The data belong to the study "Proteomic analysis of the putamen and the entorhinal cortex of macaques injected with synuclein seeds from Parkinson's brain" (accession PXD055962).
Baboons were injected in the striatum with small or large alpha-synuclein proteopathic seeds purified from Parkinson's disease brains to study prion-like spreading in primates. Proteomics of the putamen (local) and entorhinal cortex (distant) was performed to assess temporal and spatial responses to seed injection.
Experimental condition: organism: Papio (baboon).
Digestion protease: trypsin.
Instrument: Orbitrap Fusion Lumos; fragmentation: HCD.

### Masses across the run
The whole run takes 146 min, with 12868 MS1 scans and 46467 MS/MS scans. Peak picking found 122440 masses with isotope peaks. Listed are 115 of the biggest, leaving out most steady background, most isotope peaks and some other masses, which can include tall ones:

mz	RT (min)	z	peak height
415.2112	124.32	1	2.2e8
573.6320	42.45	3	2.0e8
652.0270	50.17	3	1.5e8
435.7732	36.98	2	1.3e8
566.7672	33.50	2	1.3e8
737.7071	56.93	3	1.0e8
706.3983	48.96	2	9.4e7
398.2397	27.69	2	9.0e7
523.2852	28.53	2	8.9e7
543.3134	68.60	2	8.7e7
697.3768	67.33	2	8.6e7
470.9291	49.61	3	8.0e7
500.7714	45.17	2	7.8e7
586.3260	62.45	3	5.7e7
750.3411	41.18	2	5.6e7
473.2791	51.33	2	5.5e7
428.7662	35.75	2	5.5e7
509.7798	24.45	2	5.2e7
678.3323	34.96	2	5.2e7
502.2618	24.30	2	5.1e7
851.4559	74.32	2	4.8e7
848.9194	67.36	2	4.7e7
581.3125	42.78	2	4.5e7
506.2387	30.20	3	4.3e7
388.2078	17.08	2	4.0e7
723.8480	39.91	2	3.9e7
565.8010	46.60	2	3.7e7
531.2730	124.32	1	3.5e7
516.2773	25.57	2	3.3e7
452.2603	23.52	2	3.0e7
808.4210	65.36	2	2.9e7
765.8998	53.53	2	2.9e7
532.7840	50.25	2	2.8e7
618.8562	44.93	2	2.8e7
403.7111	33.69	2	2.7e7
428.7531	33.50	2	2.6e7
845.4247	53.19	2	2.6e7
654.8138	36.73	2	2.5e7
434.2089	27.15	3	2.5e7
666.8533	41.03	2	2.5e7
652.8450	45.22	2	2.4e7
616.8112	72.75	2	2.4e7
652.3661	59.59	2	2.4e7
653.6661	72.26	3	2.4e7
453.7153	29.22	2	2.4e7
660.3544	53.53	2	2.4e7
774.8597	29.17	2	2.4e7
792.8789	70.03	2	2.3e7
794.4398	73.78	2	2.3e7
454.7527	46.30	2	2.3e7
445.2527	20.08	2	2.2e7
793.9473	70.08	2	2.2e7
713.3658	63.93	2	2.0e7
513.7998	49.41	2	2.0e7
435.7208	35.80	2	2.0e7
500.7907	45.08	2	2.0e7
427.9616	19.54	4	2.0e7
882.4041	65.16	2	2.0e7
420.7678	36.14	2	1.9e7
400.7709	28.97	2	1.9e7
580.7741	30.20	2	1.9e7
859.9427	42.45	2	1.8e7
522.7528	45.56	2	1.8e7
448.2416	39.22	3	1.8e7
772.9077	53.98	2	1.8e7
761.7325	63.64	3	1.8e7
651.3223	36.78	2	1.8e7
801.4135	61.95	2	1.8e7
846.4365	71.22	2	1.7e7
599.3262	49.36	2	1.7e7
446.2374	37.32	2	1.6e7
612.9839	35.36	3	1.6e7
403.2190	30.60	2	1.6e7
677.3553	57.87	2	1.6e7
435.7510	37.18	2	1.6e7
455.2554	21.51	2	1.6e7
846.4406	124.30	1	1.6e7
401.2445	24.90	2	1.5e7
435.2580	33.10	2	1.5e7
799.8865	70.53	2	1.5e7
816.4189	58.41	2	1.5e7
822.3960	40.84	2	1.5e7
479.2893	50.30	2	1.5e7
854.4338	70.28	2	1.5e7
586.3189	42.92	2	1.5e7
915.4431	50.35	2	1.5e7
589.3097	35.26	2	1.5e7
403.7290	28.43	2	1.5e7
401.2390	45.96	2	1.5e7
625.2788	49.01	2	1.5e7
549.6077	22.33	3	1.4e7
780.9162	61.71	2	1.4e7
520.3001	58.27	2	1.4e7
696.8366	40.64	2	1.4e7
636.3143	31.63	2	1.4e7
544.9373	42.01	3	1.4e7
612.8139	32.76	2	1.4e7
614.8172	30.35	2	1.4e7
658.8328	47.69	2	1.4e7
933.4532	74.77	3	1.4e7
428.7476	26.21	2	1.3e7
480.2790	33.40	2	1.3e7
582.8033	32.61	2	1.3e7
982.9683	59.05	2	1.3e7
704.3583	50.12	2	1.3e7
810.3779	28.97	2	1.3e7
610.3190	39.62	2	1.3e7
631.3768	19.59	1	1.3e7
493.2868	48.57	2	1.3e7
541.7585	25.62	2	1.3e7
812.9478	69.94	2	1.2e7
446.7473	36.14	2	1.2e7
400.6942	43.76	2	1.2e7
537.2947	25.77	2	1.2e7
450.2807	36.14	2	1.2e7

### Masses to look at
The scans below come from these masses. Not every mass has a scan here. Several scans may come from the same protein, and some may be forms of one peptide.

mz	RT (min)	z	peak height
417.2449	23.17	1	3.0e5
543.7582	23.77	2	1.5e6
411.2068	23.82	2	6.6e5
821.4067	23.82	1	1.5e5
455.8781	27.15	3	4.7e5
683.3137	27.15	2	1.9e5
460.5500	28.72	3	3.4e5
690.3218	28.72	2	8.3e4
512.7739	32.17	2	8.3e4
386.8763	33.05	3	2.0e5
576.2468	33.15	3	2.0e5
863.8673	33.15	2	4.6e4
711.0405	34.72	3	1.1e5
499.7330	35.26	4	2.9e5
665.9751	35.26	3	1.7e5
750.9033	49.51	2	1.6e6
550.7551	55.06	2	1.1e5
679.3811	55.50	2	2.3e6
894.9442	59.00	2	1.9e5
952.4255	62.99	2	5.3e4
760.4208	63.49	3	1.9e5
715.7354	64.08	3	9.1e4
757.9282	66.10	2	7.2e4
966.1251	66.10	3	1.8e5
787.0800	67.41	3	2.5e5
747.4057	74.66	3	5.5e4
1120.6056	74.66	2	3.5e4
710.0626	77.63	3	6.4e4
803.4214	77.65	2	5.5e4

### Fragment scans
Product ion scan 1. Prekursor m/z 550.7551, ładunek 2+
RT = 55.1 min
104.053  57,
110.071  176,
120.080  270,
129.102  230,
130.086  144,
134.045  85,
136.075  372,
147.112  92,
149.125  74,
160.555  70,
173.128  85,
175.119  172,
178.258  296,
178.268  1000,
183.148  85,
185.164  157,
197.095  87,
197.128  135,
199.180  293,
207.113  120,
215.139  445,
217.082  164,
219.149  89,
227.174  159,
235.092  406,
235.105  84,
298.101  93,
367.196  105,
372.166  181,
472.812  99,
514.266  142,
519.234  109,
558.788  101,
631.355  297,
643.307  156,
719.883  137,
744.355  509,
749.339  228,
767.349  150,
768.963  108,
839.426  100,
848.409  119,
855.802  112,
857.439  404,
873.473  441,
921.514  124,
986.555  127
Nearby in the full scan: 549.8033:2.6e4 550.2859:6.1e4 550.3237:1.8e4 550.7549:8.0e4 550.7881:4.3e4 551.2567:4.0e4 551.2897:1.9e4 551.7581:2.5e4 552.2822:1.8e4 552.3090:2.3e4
ID: AYHFFTVTD
Estimated probability: 99%
Runners-up: n/a
Peaks accounted for: y1 (134.045), y2 (235.092), b2 (235.105), b3 (372.166), b4 (519.234), b6 (767.349), y2-H2O (217.082), b6-H2O (749.339), b7-H2O (848.409), a2 (207.113), Imm-H (110.071), Imm-F (120.080), Imm-Y (136.075)

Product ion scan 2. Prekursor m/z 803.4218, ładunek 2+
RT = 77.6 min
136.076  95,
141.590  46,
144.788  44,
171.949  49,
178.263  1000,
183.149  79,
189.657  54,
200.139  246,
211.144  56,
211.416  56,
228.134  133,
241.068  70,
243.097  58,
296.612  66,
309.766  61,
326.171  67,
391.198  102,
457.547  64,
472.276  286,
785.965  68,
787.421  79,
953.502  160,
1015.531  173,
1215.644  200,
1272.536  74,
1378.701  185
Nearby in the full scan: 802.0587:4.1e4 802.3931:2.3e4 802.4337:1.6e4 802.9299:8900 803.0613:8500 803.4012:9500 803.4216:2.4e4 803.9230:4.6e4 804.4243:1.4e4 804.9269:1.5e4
ID: NLYSLDLSDLPLDK
Estimated probability: 90%
Runners-up: n/a
Peaks accounted for: y4 (472.276), y7 (787.421), y9 (1015.531), y11 (1215.644), y12 (1378.701), b2 (228.134), b3 (391.198), a2 (200.139), internal LP-CO (183.149), internal LP (211.144), internal DLP (326.171), Imm-Y (136.076)

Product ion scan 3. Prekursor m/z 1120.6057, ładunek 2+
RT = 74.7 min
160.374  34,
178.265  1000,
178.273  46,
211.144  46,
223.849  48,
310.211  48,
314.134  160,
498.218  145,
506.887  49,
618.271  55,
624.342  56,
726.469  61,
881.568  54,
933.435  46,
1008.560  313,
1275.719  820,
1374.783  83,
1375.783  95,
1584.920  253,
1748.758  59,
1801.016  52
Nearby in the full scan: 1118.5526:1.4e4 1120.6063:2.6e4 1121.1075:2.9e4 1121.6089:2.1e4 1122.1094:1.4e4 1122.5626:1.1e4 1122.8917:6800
ID: ASPSPTDPIVPAVPIGPPPAGFR
Estimated probability: 60%
Runners-up: another sequence or form - 40%
Peaks accounted for: y10 (1008.560), y13 (1275.719), y14 (1374.783), y16 (1584.920), y18 (1801.016), internal PI (211.144), internal PIV (310.211), internal PTD (314.134), internal PSPTD (498.218), y14 M+1 (1375.783)

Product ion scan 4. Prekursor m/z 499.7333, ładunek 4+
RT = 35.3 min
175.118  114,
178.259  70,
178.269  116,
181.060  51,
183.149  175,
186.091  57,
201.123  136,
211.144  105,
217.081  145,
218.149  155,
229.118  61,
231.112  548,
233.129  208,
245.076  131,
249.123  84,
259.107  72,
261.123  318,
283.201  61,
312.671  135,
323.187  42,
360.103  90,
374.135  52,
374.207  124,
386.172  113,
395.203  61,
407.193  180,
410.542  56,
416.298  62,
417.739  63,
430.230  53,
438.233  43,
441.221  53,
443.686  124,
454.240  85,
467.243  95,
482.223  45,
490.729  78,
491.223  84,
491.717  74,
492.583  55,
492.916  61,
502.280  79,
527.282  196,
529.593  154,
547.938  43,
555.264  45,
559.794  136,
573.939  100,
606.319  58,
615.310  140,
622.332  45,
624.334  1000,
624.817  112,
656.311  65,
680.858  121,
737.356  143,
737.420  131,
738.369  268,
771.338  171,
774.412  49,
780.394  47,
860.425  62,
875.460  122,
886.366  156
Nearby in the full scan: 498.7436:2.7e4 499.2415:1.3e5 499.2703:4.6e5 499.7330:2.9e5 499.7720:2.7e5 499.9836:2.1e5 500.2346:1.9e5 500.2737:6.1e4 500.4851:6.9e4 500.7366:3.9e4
ID: EFDEDLEDKTENDKIR
Estimated probability: 99%
Runners-up: n/a
Peaks accounted for: y1 (175.118), y3 (416.298), y5 2+ (323.187), y6 (774.412), y7 (875.460), y7 2+ (438.233), y8 2+ (502.280), y9 2+ (559.794), y11 2+ (680.858), y11 3+ (454.240), y12 2+ (738.369), y12 3+ (492.583), y14 3+ (573.939), y10-H2O 2+ (615.310), b2-H2O (259.107), b3-H2O (374.135), a2 (249.123), internal DED (360.103), y12 3+ M+1 (492.916)
Likely also present: YPIPPPDAK [z=2] - y2 (218.149), b2 (261.123), b3 (374.207), y4 (430.230), y5 (527.282), y6 (624.334), y7 (737.420), b7 (780.394)

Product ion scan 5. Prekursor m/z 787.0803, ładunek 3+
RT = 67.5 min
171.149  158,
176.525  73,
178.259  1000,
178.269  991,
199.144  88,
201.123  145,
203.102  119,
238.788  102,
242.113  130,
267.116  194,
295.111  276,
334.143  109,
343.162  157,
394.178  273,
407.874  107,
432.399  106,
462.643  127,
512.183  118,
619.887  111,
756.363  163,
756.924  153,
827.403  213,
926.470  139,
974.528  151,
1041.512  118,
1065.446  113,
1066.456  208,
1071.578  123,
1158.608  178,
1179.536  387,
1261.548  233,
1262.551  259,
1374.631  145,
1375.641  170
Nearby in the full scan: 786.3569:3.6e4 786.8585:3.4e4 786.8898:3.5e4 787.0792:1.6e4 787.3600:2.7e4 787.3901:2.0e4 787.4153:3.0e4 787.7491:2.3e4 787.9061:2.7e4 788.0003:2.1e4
ID: LDNASAFQGAIISPHYDSLLVK
Estimated probability: 60%
Runners-up: another sequence or form - 40%
Peaks accounted for: y8 (974.528), y9 (1071.578), y10 (1158.608), y14 2+ (756.924), b3 (343.162), a2 (201.123)

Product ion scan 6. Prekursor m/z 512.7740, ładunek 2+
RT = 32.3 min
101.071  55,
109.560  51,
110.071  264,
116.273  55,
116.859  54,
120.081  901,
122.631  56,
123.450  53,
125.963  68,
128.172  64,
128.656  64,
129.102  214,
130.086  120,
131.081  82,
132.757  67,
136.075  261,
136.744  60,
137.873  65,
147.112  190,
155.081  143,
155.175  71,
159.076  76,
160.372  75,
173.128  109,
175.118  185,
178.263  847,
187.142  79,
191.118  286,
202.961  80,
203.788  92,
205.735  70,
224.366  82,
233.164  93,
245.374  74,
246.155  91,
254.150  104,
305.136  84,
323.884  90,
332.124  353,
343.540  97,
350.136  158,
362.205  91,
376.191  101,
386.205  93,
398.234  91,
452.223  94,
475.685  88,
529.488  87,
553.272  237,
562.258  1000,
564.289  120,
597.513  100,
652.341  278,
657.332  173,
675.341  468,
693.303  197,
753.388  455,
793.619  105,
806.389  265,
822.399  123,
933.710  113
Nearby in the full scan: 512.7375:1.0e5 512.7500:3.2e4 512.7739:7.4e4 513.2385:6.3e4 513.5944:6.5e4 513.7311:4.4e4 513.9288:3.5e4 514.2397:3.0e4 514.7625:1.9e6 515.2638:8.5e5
ID: GTLTVTNYR
Estimated probability: 99%
Runners-up: n/a
Peaks accounted for: y1 (175.118), y3 (452.223), y4 (553.272), y5 (652.341), y6 (753.388), b2 (159.076), b3-H2O (254.150), a2 (131.081), Imm-Y (136.075)
Likely also present: DSFIGENSR [z=2] - b3 (350.136), y3 (376.191), y5 (562.258), y6 (675.341)

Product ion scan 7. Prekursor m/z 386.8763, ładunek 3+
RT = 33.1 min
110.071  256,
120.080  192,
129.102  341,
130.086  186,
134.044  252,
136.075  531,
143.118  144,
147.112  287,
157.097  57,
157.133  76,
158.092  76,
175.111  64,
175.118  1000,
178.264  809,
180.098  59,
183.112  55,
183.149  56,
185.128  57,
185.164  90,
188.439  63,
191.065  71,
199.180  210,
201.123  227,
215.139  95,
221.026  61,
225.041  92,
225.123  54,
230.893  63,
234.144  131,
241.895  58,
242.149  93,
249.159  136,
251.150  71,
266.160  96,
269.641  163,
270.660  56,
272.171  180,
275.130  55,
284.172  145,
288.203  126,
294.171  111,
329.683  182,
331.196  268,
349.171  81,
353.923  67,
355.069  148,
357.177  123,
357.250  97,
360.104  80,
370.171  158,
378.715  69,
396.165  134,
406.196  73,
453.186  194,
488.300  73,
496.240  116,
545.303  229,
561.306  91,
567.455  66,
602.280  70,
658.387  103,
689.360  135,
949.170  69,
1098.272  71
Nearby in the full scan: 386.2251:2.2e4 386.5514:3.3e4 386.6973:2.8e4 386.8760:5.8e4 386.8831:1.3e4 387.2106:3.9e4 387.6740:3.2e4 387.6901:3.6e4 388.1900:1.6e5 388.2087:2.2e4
ID: KKEPDDIWK
Estimated probability: 60%
Runners-up: another sequence or form - 40%
Peaks accounted for: y1 (147.112), y4 (561.306), b2 2+ (129.102), b4 2+ (242.149), b6 2+ (357.177), y1-NH3 (130.086)

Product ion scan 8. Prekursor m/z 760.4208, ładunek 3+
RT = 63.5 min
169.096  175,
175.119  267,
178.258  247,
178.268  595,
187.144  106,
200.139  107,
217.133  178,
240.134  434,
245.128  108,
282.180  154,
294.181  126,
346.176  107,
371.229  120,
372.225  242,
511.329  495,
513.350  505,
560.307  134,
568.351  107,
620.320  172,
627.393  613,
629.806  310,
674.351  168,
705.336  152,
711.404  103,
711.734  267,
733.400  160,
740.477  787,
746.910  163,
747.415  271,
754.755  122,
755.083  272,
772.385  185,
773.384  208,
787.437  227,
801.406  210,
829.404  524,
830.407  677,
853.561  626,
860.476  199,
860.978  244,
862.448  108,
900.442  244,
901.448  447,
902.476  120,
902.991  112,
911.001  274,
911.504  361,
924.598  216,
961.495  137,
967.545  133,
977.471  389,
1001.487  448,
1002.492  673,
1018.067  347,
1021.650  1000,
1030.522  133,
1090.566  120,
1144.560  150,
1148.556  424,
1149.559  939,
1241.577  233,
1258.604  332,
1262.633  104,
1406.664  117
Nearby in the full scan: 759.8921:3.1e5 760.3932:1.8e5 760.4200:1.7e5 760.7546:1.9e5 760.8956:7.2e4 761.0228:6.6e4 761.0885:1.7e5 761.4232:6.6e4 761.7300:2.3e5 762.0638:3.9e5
ID: FPTLTNINENNPALLNPIKR
Estimated probability: 95%
Runners-up: n/a
Peaks accounted for: y1 (175.119), y4 (513.350), y5 (627.393), y6 (740.477), y7 (853.561), y8 (924.598), y9 (1021.650), y9 2+ (511.329), y10 2+ (568.351), y13 2+ (746.910), y15 2+ (860.476), y16 2+ (911.001), y17 2+ (967.545), y18 2+ (1018.067), b2 (245.128), b3 (346.176), b5 (560.307), b6 (674.351), b7 (787.437), b9 (1030.522), b10 (1144.560), b11 (1258.604), y3-NH3 2+ (200.139), b11-NH3 (1241.577), a2 (217.133), internal PA (169.096), internal PAL (282.180), y13 2+ M+1 (747.415), y15 2+ M+1 (860.978), y16 2+ M+1 (911.504)
Likely also present: GSLLFTAGPLEEER [z=2] - b4 (371.229), y6 (772.385), y7 (829.404), y8 (900.442), y9 (1001.487), y10 (1148.556)

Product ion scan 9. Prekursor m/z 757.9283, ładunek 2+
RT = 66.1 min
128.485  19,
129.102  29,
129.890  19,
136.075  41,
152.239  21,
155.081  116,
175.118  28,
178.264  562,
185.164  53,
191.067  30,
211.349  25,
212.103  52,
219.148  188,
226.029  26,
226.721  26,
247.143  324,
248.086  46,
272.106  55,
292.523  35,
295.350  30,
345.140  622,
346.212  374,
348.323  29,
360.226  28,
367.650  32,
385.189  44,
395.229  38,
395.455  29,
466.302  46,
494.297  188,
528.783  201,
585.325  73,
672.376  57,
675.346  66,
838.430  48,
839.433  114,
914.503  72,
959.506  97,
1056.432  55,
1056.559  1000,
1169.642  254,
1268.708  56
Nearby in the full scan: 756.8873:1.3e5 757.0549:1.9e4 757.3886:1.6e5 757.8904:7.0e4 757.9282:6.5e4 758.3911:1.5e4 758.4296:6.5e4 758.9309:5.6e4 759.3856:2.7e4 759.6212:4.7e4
ID: VFVLPC[+71.0371]IQQIQR
Estimated probability: 75%
Runners-up: another sequence or form - 25%
Peaks accounted for: y1 (175.118), y5 (672.376), y7 (959.506), y8 (1056.559), y8 2+ (528.783), y9 (1169.642), y9 2+ (585.325), y10 (1268.708), b2 (247.143), b3 (346.212), a2 (219.148), internal PC[+71.0371] (272.106), internal FVL (360.226), internal LPC[+71.0371] (385.189)

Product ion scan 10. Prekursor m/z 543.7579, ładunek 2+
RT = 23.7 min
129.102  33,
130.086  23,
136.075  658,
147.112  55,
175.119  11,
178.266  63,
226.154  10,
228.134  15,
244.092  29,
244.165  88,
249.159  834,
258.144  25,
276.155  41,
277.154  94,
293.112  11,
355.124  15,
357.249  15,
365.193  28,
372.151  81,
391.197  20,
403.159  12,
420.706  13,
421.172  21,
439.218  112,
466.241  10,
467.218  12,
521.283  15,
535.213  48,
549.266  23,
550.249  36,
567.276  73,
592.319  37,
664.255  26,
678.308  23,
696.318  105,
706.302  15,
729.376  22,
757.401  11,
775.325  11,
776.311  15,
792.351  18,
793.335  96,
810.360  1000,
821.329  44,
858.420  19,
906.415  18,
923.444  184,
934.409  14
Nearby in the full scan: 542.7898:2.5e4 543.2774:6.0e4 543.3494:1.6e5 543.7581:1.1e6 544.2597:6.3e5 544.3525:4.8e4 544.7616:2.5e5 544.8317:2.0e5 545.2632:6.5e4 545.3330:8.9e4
ID: YINEQYEK
Estimated probability: 99%
Runners-up: n/a
Peaks accounted for: y1 (147.112), y2 (276.155), y3 (439.218), y4 (567.276), y5 (696.318), y6 (810.360), y7 (923.444), b2 (277.154), b3 (391.197), y1-H2O (129.102), y1-NH3 (130.086), y2-H2O (258.144), y4-H2O (549.266), y4-NH3 (550.249), y5-H2O (678.308), y6-H2O (792.351), y6-NH3 (793.335), y7-NH3 (906.415), a2 (249.159), internal NE (244.092), internal YE (293.112), internal NEQ (372.151), internal EQY-H2O (403.159), internal EQY (421.172), internal NEQY (535.213), Imm-Y (136.075)
Likely also present: GAVEHAAAFGR [z=2] - y1 (175.119), b3 (228.134), y5 (521.283), y6 (592.319), y7 (729.376), y8 (858.420)

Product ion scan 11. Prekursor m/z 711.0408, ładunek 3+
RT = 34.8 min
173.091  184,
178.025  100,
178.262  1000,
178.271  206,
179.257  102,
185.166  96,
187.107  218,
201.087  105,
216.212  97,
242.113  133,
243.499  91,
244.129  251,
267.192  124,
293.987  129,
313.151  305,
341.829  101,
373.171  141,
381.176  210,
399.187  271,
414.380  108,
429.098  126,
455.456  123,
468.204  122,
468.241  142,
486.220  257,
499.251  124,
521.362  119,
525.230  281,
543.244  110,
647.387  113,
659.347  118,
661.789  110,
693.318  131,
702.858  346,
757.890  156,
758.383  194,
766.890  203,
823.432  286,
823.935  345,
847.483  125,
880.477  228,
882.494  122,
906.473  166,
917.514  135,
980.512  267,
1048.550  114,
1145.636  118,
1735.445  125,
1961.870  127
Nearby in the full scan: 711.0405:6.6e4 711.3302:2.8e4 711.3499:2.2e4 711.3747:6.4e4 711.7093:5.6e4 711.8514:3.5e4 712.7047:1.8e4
ID: TAAELLQSQGSQAGGSQTLKR
Estimated probability: 90%
Runners-up: n/a
Peaks accounted for: y9 (917.514), y13 2+ (659.347), y14 2+ (702.858), y15 2+ (766.890), y16 2+ (823.432), b2 (173.091), b3 (244.129), b4 (373.171), y15-H2O 2+ (757.890), y15-NH3 2+ (758.383), b5-H2O (468.241), y16 2+ M+1 (823.935)

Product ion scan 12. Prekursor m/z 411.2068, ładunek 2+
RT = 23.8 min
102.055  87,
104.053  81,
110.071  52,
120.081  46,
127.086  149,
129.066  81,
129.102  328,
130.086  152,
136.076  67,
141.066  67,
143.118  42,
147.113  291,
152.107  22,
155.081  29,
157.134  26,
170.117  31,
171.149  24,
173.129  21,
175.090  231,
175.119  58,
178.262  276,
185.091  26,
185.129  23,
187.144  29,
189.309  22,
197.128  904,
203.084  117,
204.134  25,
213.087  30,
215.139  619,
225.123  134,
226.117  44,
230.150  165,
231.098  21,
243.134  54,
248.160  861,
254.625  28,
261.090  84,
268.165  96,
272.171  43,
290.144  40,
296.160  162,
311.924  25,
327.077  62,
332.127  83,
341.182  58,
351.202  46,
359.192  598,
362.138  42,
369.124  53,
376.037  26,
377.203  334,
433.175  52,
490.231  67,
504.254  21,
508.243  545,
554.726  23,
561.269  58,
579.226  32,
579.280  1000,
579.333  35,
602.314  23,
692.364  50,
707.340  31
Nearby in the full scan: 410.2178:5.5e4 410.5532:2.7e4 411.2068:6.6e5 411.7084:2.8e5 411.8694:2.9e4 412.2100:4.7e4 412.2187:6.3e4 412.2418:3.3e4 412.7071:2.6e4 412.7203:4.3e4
ID: ELAMETK
Estimated probability: 99%
Runners-up: n/a
Peaks accounted for: y1 (147.113), y2 (248.160), y3 (377.203), y4 (508.243), y4 2+ (254.625), y5 (579.280), y5 2+ (290.144), y6 (692.364), b2 (243.134), y1-H2O (129.102), y1-NH3 (130.086), y2-H2O (230.150), y3-H2O (359.192), y4-H2O (490.231), y5-H2O (561.269), b2-H2O (225.123), b3-H2O (296.160), a1 (102.055), a2 (215.139), internal LA-CO (157.134), internal AM-CO (175.090), internal LA (185.129), internal AM (203.084), internal ET-H2O (213.087), internal ET (231.098), internal ME (261.090), internal AME (332.127), internal MET (362.138), internal AMET (433.175), Imm-M (104.053)

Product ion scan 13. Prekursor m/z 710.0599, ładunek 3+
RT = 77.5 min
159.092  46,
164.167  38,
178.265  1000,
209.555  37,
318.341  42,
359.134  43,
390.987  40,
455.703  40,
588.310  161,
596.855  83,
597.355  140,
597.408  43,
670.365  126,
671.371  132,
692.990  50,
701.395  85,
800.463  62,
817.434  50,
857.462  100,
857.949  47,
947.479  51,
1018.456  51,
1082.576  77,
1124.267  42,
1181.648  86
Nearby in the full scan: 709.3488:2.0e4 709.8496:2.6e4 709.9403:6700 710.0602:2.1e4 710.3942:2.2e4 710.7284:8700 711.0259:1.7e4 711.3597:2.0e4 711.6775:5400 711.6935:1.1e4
ID: [-17.0265]-QRLPGPPGAPGAVFVLGGEGLR
Estimated probability: 90%
Runners-up: n/a
Peaks accounted for: y6 (588.310), y7 (701.395), y8 (800.463), b9 (857.462), b12 (1082.576), b13 (1181.648), y18-NH3 2+ (817.434)

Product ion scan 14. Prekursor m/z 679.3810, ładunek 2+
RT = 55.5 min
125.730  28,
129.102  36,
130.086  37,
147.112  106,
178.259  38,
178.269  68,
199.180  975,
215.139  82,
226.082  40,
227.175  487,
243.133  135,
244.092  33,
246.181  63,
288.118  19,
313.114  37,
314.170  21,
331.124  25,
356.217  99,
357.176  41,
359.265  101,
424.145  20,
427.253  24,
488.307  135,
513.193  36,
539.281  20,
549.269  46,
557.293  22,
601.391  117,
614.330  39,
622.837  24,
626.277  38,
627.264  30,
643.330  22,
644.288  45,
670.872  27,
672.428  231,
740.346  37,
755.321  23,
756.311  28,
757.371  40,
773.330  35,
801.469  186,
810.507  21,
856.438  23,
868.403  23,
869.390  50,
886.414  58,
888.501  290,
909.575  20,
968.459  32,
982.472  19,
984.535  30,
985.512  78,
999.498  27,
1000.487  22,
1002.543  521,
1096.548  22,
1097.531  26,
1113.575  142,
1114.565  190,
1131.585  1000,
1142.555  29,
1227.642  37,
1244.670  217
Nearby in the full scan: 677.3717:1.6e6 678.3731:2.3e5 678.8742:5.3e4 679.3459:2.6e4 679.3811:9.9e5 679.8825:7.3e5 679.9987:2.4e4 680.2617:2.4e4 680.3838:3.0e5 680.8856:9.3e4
ID: unidentified

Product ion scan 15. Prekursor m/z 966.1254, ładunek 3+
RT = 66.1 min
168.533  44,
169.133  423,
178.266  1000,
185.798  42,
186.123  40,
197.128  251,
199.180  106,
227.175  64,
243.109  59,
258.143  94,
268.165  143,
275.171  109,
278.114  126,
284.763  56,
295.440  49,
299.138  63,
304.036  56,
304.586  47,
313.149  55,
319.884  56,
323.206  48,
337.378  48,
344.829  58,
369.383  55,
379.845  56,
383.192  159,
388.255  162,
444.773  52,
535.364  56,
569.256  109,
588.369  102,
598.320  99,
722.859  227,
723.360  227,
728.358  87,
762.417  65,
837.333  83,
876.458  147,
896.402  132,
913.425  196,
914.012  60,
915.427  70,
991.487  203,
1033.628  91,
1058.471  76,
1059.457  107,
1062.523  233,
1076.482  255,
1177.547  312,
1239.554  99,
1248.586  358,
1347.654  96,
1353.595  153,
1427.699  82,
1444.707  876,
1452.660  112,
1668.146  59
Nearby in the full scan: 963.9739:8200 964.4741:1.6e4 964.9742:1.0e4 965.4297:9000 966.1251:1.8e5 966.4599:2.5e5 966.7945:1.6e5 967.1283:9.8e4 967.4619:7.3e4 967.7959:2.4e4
ID: LLNQEEGEYYNVPVADADNC[+71.0371]SLLQK
Estimated probability: 90%
Runners-up: n/a
Peaks accounted for: y2 (275.171), y3 (388.255), y5 (588.369), y6 (762.417), y7 (876.458), y8 (991.487), y9 (1062.523), y10 (1177.547), y11 (1248.586), y12 (1347.654), y13 (1444.707), y13 2+ (722.859), b2 (227.175), b5 (598.320), b8 (913.425), b9 (1076.482), b10 (1239.554), b11 (1353.595), b12 (1452.660), y2-NH3 (258.143), b3-H2O (323.206), b8-NH3 (896.402), b9-H2O (1058.471), b9-NH3 (1059.457), a2 (199.180), internal VP-CO (169.133), internal VP (197.128), internal NQ (243.109), internal PVA (268.165), internal YN (278.114), internal PVAD (383.192), internal PVADAD (569.256), y13 2+ M+1 (723.360)

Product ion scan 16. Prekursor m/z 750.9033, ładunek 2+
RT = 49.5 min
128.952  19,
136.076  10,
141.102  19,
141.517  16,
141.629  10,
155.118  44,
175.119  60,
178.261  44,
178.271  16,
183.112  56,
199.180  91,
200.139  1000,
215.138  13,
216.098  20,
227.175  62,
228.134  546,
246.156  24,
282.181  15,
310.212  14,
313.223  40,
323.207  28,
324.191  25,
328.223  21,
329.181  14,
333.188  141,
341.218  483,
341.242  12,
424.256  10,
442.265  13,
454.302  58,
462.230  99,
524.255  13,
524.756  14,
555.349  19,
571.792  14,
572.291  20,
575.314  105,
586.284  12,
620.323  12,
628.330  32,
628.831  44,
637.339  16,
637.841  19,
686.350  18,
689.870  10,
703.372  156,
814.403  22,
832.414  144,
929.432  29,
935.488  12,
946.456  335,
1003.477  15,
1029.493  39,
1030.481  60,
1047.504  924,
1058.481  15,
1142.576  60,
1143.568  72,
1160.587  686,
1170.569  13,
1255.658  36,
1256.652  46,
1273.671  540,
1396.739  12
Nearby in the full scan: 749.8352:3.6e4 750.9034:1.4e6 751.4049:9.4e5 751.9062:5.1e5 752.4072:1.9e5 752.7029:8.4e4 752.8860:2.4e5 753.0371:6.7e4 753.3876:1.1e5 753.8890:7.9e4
ID: NILLTNEQLESAR
Estimated probability: 99%
Runners-up: n/a
Peaks accounted for: y1 (175.119), y2 (246.156), y3 (333.188), y4 (462.230), y5 (575.314), y6 (703.372), y7 (832.414), y8 (946.456), y9 (1047.504), y9 2+ (524.255), y10 (1160.587), y11 (1273.671), y11 2+ (637.339), b2 (228.134), b3 (341.218), b4 (454.302), b5 (555.349), b11 (1255.658), y6-NH3 (686.350), y7-H2O (814.403), y8-NH3 (929.432), y9-H2O (1029.493), y9-NH3 (1030.481), y10-H2O (1142.576), y10-NH3 (1143.568), y10-H2O 2+ (571.792), y11-NH3 (1256.652), y11-H2O 2+ (628.330), y11-NH3 2+ (628.831), b3-H2O (323.207), b3-NH3 (324.191), a2 (200.139), a3 (313.223), internal IL-CO (199.180), internal LT (215.138), internal TN (216.098), internal IL (227.175), internal LLT-H2O (310.212), internal LLT (328.223), internal LTN (329.181), internal LLTN (442.265), y9 2+ M+1 (524.756), y11 2+ M+1 (637.841)

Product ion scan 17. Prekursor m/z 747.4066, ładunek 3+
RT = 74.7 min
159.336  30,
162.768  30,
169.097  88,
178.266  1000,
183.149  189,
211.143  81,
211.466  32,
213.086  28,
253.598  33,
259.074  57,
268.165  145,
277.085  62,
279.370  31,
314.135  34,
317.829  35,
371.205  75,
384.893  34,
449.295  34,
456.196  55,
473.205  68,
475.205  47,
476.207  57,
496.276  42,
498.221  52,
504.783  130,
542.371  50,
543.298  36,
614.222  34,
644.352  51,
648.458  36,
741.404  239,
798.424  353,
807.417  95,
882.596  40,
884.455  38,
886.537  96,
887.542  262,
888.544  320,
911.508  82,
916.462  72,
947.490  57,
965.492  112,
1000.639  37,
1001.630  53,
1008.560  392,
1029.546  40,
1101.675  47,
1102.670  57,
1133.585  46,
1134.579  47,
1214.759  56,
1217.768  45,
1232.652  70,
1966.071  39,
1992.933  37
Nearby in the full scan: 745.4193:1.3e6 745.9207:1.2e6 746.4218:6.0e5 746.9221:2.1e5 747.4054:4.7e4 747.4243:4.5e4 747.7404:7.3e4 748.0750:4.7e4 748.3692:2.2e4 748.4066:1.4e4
ID: ASPSPTDPIVPAVPIGPPPAGFR
Estimated probability: 90%
Runners-up: n/a
Peaks accounted for: y6 (644.352), y7 (741.404), y7 2+ (371.205), y8 (798.424), y9 (911.508), y10 (1008.560), y10 2+ (504.783), b10 (965.492), b12 (1133.585), b13 (1232.652), y10-NH3 2+ (496.276), b10-H2O (947.490), internal VPA (268.165), internal PTD (314.135), internal PSPTD (498.221), b12 M+1 (1134.579)

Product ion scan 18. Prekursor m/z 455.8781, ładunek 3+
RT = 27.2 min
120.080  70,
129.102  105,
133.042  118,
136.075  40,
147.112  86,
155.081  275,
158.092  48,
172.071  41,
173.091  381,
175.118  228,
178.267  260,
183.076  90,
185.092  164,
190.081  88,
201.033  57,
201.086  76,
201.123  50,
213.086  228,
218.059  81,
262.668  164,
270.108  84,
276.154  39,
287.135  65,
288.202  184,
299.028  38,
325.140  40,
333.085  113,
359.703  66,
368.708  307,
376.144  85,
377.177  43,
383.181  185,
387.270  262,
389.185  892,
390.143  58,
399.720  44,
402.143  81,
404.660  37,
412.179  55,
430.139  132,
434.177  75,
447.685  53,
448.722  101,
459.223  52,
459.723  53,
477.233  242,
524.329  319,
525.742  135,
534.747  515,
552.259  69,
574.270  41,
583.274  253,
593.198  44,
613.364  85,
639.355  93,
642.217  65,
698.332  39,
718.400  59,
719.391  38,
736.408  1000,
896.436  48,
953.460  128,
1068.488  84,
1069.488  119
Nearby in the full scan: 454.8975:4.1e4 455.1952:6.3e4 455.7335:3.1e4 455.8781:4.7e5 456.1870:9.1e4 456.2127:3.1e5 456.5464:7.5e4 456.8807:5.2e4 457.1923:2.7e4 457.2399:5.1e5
ID: EAPDGC[+57.0215]PDHVLR
Estimated probability: 99%
Runners-up: n/a
Peaks accounted for: y1 (175.118), y2 (288.202), y3 (387.270), y4 (524.329), y4 2+ (262.668), y5 (639.355), y6 (736.408), y6 2+ (368.708), y7 (896.436), y7 2+ (448.722), y8 (953.460), y8 2+ (477.233), y9 (1068.488), y9 2+ (534.747), y10 2+ (583.274), y10 3+ (389.185), b2 (201.086), y1-NH3 (158.092), y6-H2O (718.400), y6-H2O 2+ (359.703), y9-H2O 2+ (525.742), y10-H2O 2+ (574.270), b2-H2O (183.076), a2 (173.091), internal PD-CO (185.092), internal PD (213.086), internal GC[+57.0215] (218.059), internal PDG (270.108), internal DGC[+57.0215] (333.085), internal PDGC[+57.0215] (430.139), internal PDGC[+57.0215]PD (642.217), Imm-C(cam) (133.042)

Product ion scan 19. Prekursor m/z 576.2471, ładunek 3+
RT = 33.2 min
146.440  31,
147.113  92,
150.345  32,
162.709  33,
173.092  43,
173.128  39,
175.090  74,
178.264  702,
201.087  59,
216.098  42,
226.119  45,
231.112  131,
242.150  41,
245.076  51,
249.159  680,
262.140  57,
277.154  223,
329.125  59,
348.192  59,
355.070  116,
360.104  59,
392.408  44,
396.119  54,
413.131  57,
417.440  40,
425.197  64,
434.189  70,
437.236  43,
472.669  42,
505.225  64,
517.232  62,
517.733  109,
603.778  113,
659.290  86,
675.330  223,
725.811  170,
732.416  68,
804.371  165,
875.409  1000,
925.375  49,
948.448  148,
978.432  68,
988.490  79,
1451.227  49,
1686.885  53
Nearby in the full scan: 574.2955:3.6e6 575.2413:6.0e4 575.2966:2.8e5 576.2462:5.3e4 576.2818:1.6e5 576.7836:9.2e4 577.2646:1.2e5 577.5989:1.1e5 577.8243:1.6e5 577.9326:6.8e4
Compared with scan 4, the neutral mass is about 269.18 Da lighter. Moved by the same mass, divided by the ion's charge: scan 4's y3 to 147.113 (y1 here), y6 to 505.225 (y4 here), y9 2+ to 425.197 (y7 2+ here), y12 2+ to 603.778 (y10 2+ here).
ID: EFDEDLEDKTENDK
Estimated probability: 90%
Runners-up: n/a
Peaks accounted for: y1 (147.113), y2 (262.140), y4 (505.225), y7 2+ (425.197), y8 (978.432), y10 2+ (603.778), y12 2+ (725.811), y11-H2O 2+ (659.290)
Likely also present: YLAEVAAGDDK [z=2] - b2 (277.154), b3 (348.192), y4 (434.189), y7 (675.330), y8 (804.371), y9 (875.409), y10 (988.490)

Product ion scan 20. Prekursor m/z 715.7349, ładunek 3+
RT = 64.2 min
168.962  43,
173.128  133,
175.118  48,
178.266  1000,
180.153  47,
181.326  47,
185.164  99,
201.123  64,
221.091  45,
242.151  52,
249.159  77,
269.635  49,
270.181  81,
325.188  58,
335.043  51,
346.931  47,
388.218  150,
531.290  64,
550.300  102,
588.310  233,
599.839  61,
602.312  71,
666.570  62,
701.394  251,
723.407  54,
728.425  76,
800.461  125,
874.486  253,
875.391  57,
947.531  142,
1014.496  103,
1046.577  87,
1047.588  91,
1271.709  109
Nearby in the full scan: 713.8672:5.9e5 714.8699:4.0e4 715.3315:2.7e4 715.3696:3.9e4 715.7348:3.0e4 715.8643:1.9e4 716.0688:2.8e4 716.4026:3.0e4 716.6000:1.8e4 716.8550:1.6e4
Relative to scan 13, this peptide measures about 17.03 Da heavier. Recurring here: scan 13's y6, y7 and y8. Moved by the same mass: scan 13's b9 to 874.486.
ID: QRLPGPPGAPGAVFVLGGEGLR
Estimated probability: 90%
Runners-up: n/a
Peaks accounted for: y1 (175.118), y5 (531.290), y6 (588.310), y7 (701.394), y8 (800.461), y9 (947.531), y13 (1271.709), b6 2+ (325.188), b9 (874.486), b12 2+ (550.300), b13 2+ (599.839), b7-H2O (728.425), internal VLG (270.181)

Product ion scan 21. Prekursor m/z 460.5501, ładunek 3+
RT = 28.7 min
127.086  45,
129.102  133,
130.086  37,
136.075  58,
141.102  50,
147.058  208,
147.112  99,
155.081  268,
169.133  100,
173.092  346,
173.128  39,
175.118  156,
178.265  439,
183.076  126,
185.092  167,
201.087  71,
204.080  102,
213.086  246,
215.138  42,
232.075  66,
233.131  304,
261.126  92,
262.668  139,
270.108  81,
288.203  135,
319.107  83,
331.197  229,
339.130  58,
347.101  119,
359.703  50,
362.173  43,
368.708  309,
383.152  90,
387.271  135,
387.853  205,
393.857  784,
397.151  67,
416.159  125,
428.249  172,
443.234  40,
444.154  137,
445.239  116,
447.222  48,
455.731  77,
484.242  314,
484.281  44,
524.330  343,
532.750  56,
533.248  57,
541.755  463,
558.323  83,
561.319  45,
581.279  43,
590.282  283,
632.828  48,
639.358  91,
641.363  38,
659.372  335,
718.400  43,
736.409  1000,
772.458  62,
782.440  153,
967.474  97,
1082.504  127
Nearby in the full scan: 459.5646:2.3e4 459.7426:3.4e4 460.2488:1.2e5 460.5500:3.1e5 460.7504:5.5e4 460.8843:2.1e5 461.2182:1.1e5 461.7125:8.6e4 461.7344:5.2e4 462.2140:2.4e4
Relative to scan 18, this peptide measures about 14.02 Da heavier. Recurring here: that scan's y1, y2, y3, y4, y4 2+, y5, y6 and y6 2+. Moved by the same mass, divided by the ion's charge: that scan's y7 2+ to 455.731, y8 to 967.474, y8 2+ to 484.242, y9 to 1082.504, y9 2+ to 541.755.
ID: EAPDGC[+71.0371]PDHVLR
Estimated probability: 90%
Runners-up: n/a
Peaks accounted for: y1 (175.118), y2 (288.203), y3 (387.271), y4 (524.330), y4 2+ (262.668), y5 (639.358), y6 (736.409), y6 2+ (368.708), y7 2+ (455.731), y8 (967.474), y8 2+ (484.242), y9 (1082.504), y9 2+ (541.755), y10 2+ (590.282), y10 3+ (393.857), b2 (201.087), y6-H2O (718.400), y6-H2O 2+ (359.703), y7-NH3 2+ (447.222), y9-H2O 2+ (532.750), y9-NH3 2+ (533.248), y10-H2O 2+ (581.279), b2-H2O (183.076), a2 (173.092), internal PD-CO (185.092), internal GC[+71.0371]-CO (204.080), internal PD (213.086), internal GC[+71.0371] (232.075), internal PDG (270.108), internal DGC[+71.0371] (347.101), internal PDGC[+71.0371] (444.154)

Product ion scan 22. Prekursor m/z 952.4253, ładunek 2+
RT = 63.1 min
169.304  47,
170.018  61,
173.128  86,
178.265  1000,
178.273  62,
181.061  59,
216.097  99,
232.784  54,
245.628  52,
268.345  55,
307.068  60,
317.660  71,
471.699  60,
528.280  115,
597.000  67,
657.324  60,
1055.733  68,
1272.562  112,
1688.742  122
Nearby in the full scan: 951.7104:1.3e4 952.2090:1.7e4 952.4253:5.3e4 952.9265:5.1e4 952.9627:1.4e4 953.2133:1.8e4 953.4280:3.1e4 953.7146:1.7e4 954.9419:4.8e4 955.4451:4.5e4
ID: SQTDSLEDEEIEAFYK
Estimated probability: 90%
Runners-up: n/a
Peaks accounted for: y4 (528.280), y5 (657.324), y10 (1272.562), y14 (1688.742), b2 (216.097)

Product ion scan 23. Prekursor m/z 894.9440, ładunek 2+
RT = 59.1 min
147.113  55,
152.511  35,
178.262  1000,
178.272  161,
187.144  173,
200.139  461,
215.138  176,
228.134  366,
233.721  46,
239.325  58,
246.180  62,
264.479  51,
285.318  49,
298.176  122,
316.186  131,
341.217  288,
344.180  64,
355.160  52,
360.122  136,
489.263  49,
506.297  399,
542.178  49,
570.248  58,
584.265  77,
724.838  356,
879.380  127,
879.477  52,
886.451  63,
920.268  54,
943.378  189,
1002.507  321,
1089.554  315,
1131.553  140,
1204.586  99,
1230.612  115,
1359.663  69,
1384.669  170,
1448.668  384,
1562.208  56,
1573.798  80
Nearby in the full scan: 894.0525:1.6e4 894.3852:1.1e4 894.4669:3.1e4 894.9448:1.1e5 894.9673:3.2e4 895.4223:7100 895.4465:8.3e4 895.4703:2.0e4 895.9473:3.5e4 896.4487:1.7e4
ID: NLIPM[+15.9949]DPNGLSDPYVK
Estimated probability: 90%
Runners-up: n/a
Peaks accounted for: y1 (147.113), y2 (246.180), y4 (506.297), y10 (1089.554), y11 (1204.586), y13 (1448.668), y13 2+ (724.838), b2 (228.134), b3 (341.217), y13-CH4SO (1384.669), a2 (200.139), internal PM[+15.9949]D (360.122), internal PNGLSD (584.265)
Likely also present: TITLEVEPSDTIENVK [z=2] - b2 (215.138), b3 (316.186), y4 (489.263), y9 (1002.507), y10 (1131.553), y11 (1230.612), y12 (1359.663), y14 (1573.798)

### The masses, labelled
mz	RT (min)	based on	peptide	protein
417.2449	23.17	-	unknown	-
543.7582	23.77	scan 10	YINEQYEK	Neuronal-specific septin-3 (A0A2I3MWG7)
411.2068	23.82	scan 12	ELAMETK	NSF
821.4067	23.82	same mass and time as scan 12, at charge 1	ELAMETK	NSF
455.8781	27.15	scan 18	EAPDGC[+57.0215]PDHVLR	NCDN
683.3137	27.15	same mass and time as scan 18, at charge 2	EAPDGC[+57.0215]PDHVLR	NCDN
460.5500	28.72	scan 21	EAPDGC[+71.0371]PDHVLR	NCDN
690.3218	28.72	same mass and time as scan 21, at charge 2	EAPDGC[+71.0371]PDHVLR	NCDN
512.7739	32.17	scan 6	GTLTVTNYR	MTMR2
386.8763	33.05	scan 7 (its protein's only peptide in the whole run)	KKEPDDIWK (uncertain)	TOGARAM1, if the peptide is right (rests on one peptide)
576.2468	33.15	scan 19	EFDEDLEDKTENDK	Neuronal-specific septin-3 (A0A2I3MWG7)
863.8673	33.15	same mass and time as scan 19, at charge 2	EFDEDLEDKTENDK	Neuronal-specific septin-3 (A0A2I3MWG7)
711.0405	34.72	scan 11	TAAELLQSQGSQAGGSQTLKR	Septin-type G domain-containing protein (A0A2I3MCE8)
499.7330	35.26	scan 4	EFDEDLEDKTENDKIR	Neuronal-specific septin-3 (A0A2I3MWG7)
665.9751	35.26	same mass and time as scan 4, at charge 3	EFDEDLEDKTENDKIR	Neuronal-specific septin-3 (A0A2I3MWG7)
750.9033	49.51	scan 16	NILLTNEQLESAR	SFXN1
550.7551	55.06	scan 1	AYHFFTVTD	SFXN1
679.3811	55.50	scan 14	unknown	-
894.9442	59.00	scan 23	NLIPM[+15.9949]DPNGLSDPYVK	PRKCG
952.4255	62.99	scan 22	SQTDSLEDEEIEAFYK	PLCD1
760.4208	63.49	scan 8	FPTLTNINENNPALLNPIKR	ND5
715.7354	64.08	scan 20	QRLPGPPGAPGAVFVLGGEGLR	PDXP
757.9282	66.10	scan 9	VFVLPC[+71.0371]IQQIQR (uncertain)	FLOT1, if the peptide is right
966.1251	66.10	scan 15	LLNQEEGEYYNVPVADADNC[+71.0371]SLLQK	PRKCG
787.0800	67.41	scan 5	LDNASAFQGAIISPHYDSLLVK (uncertain)	Pyruvate carboxylase (A0A8J8YQ21), if the peptide is right
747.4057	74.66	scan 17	ASPSPTDPIVPAVPIGPPPAGFR	Pyruvate carboxylase (A0A8J8YQ21)
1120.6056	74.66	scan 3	ASPSPTDPIVPAVPIGPPPAGFR (uncertain)	Pyruvate carboxylase (A0A8J8YQ21), if the peptide is right
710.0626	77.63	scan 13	[-17.0265]-QRLPGPPGAPGAVFVLGGEGLR	PDXP
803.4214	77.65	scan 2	NLYSLDLSDLPLDK	RALGAPA1

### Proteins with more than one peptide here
- Scans 1 and 16: 2 peptides of Sidoreflexin (SFXN1, A0A096N463, Papio anubis). These scans cover residues 30-38 and 41-53 of its 327 residues.
- Scans 4, 10 and 19: 3 peptides of Neuronal-specific septin-3 (A0A2I3MWG7, Papio anubis). These scans cover residues 77-84 and 172-187 of its 290 residues.
- Scans 15 and 23: 2 peptides of Protein kinase C (PRKCG, A0A0A0MVI8, Papio anubis). These scans cover residues 182-197 and 277-301 of its 697 residues.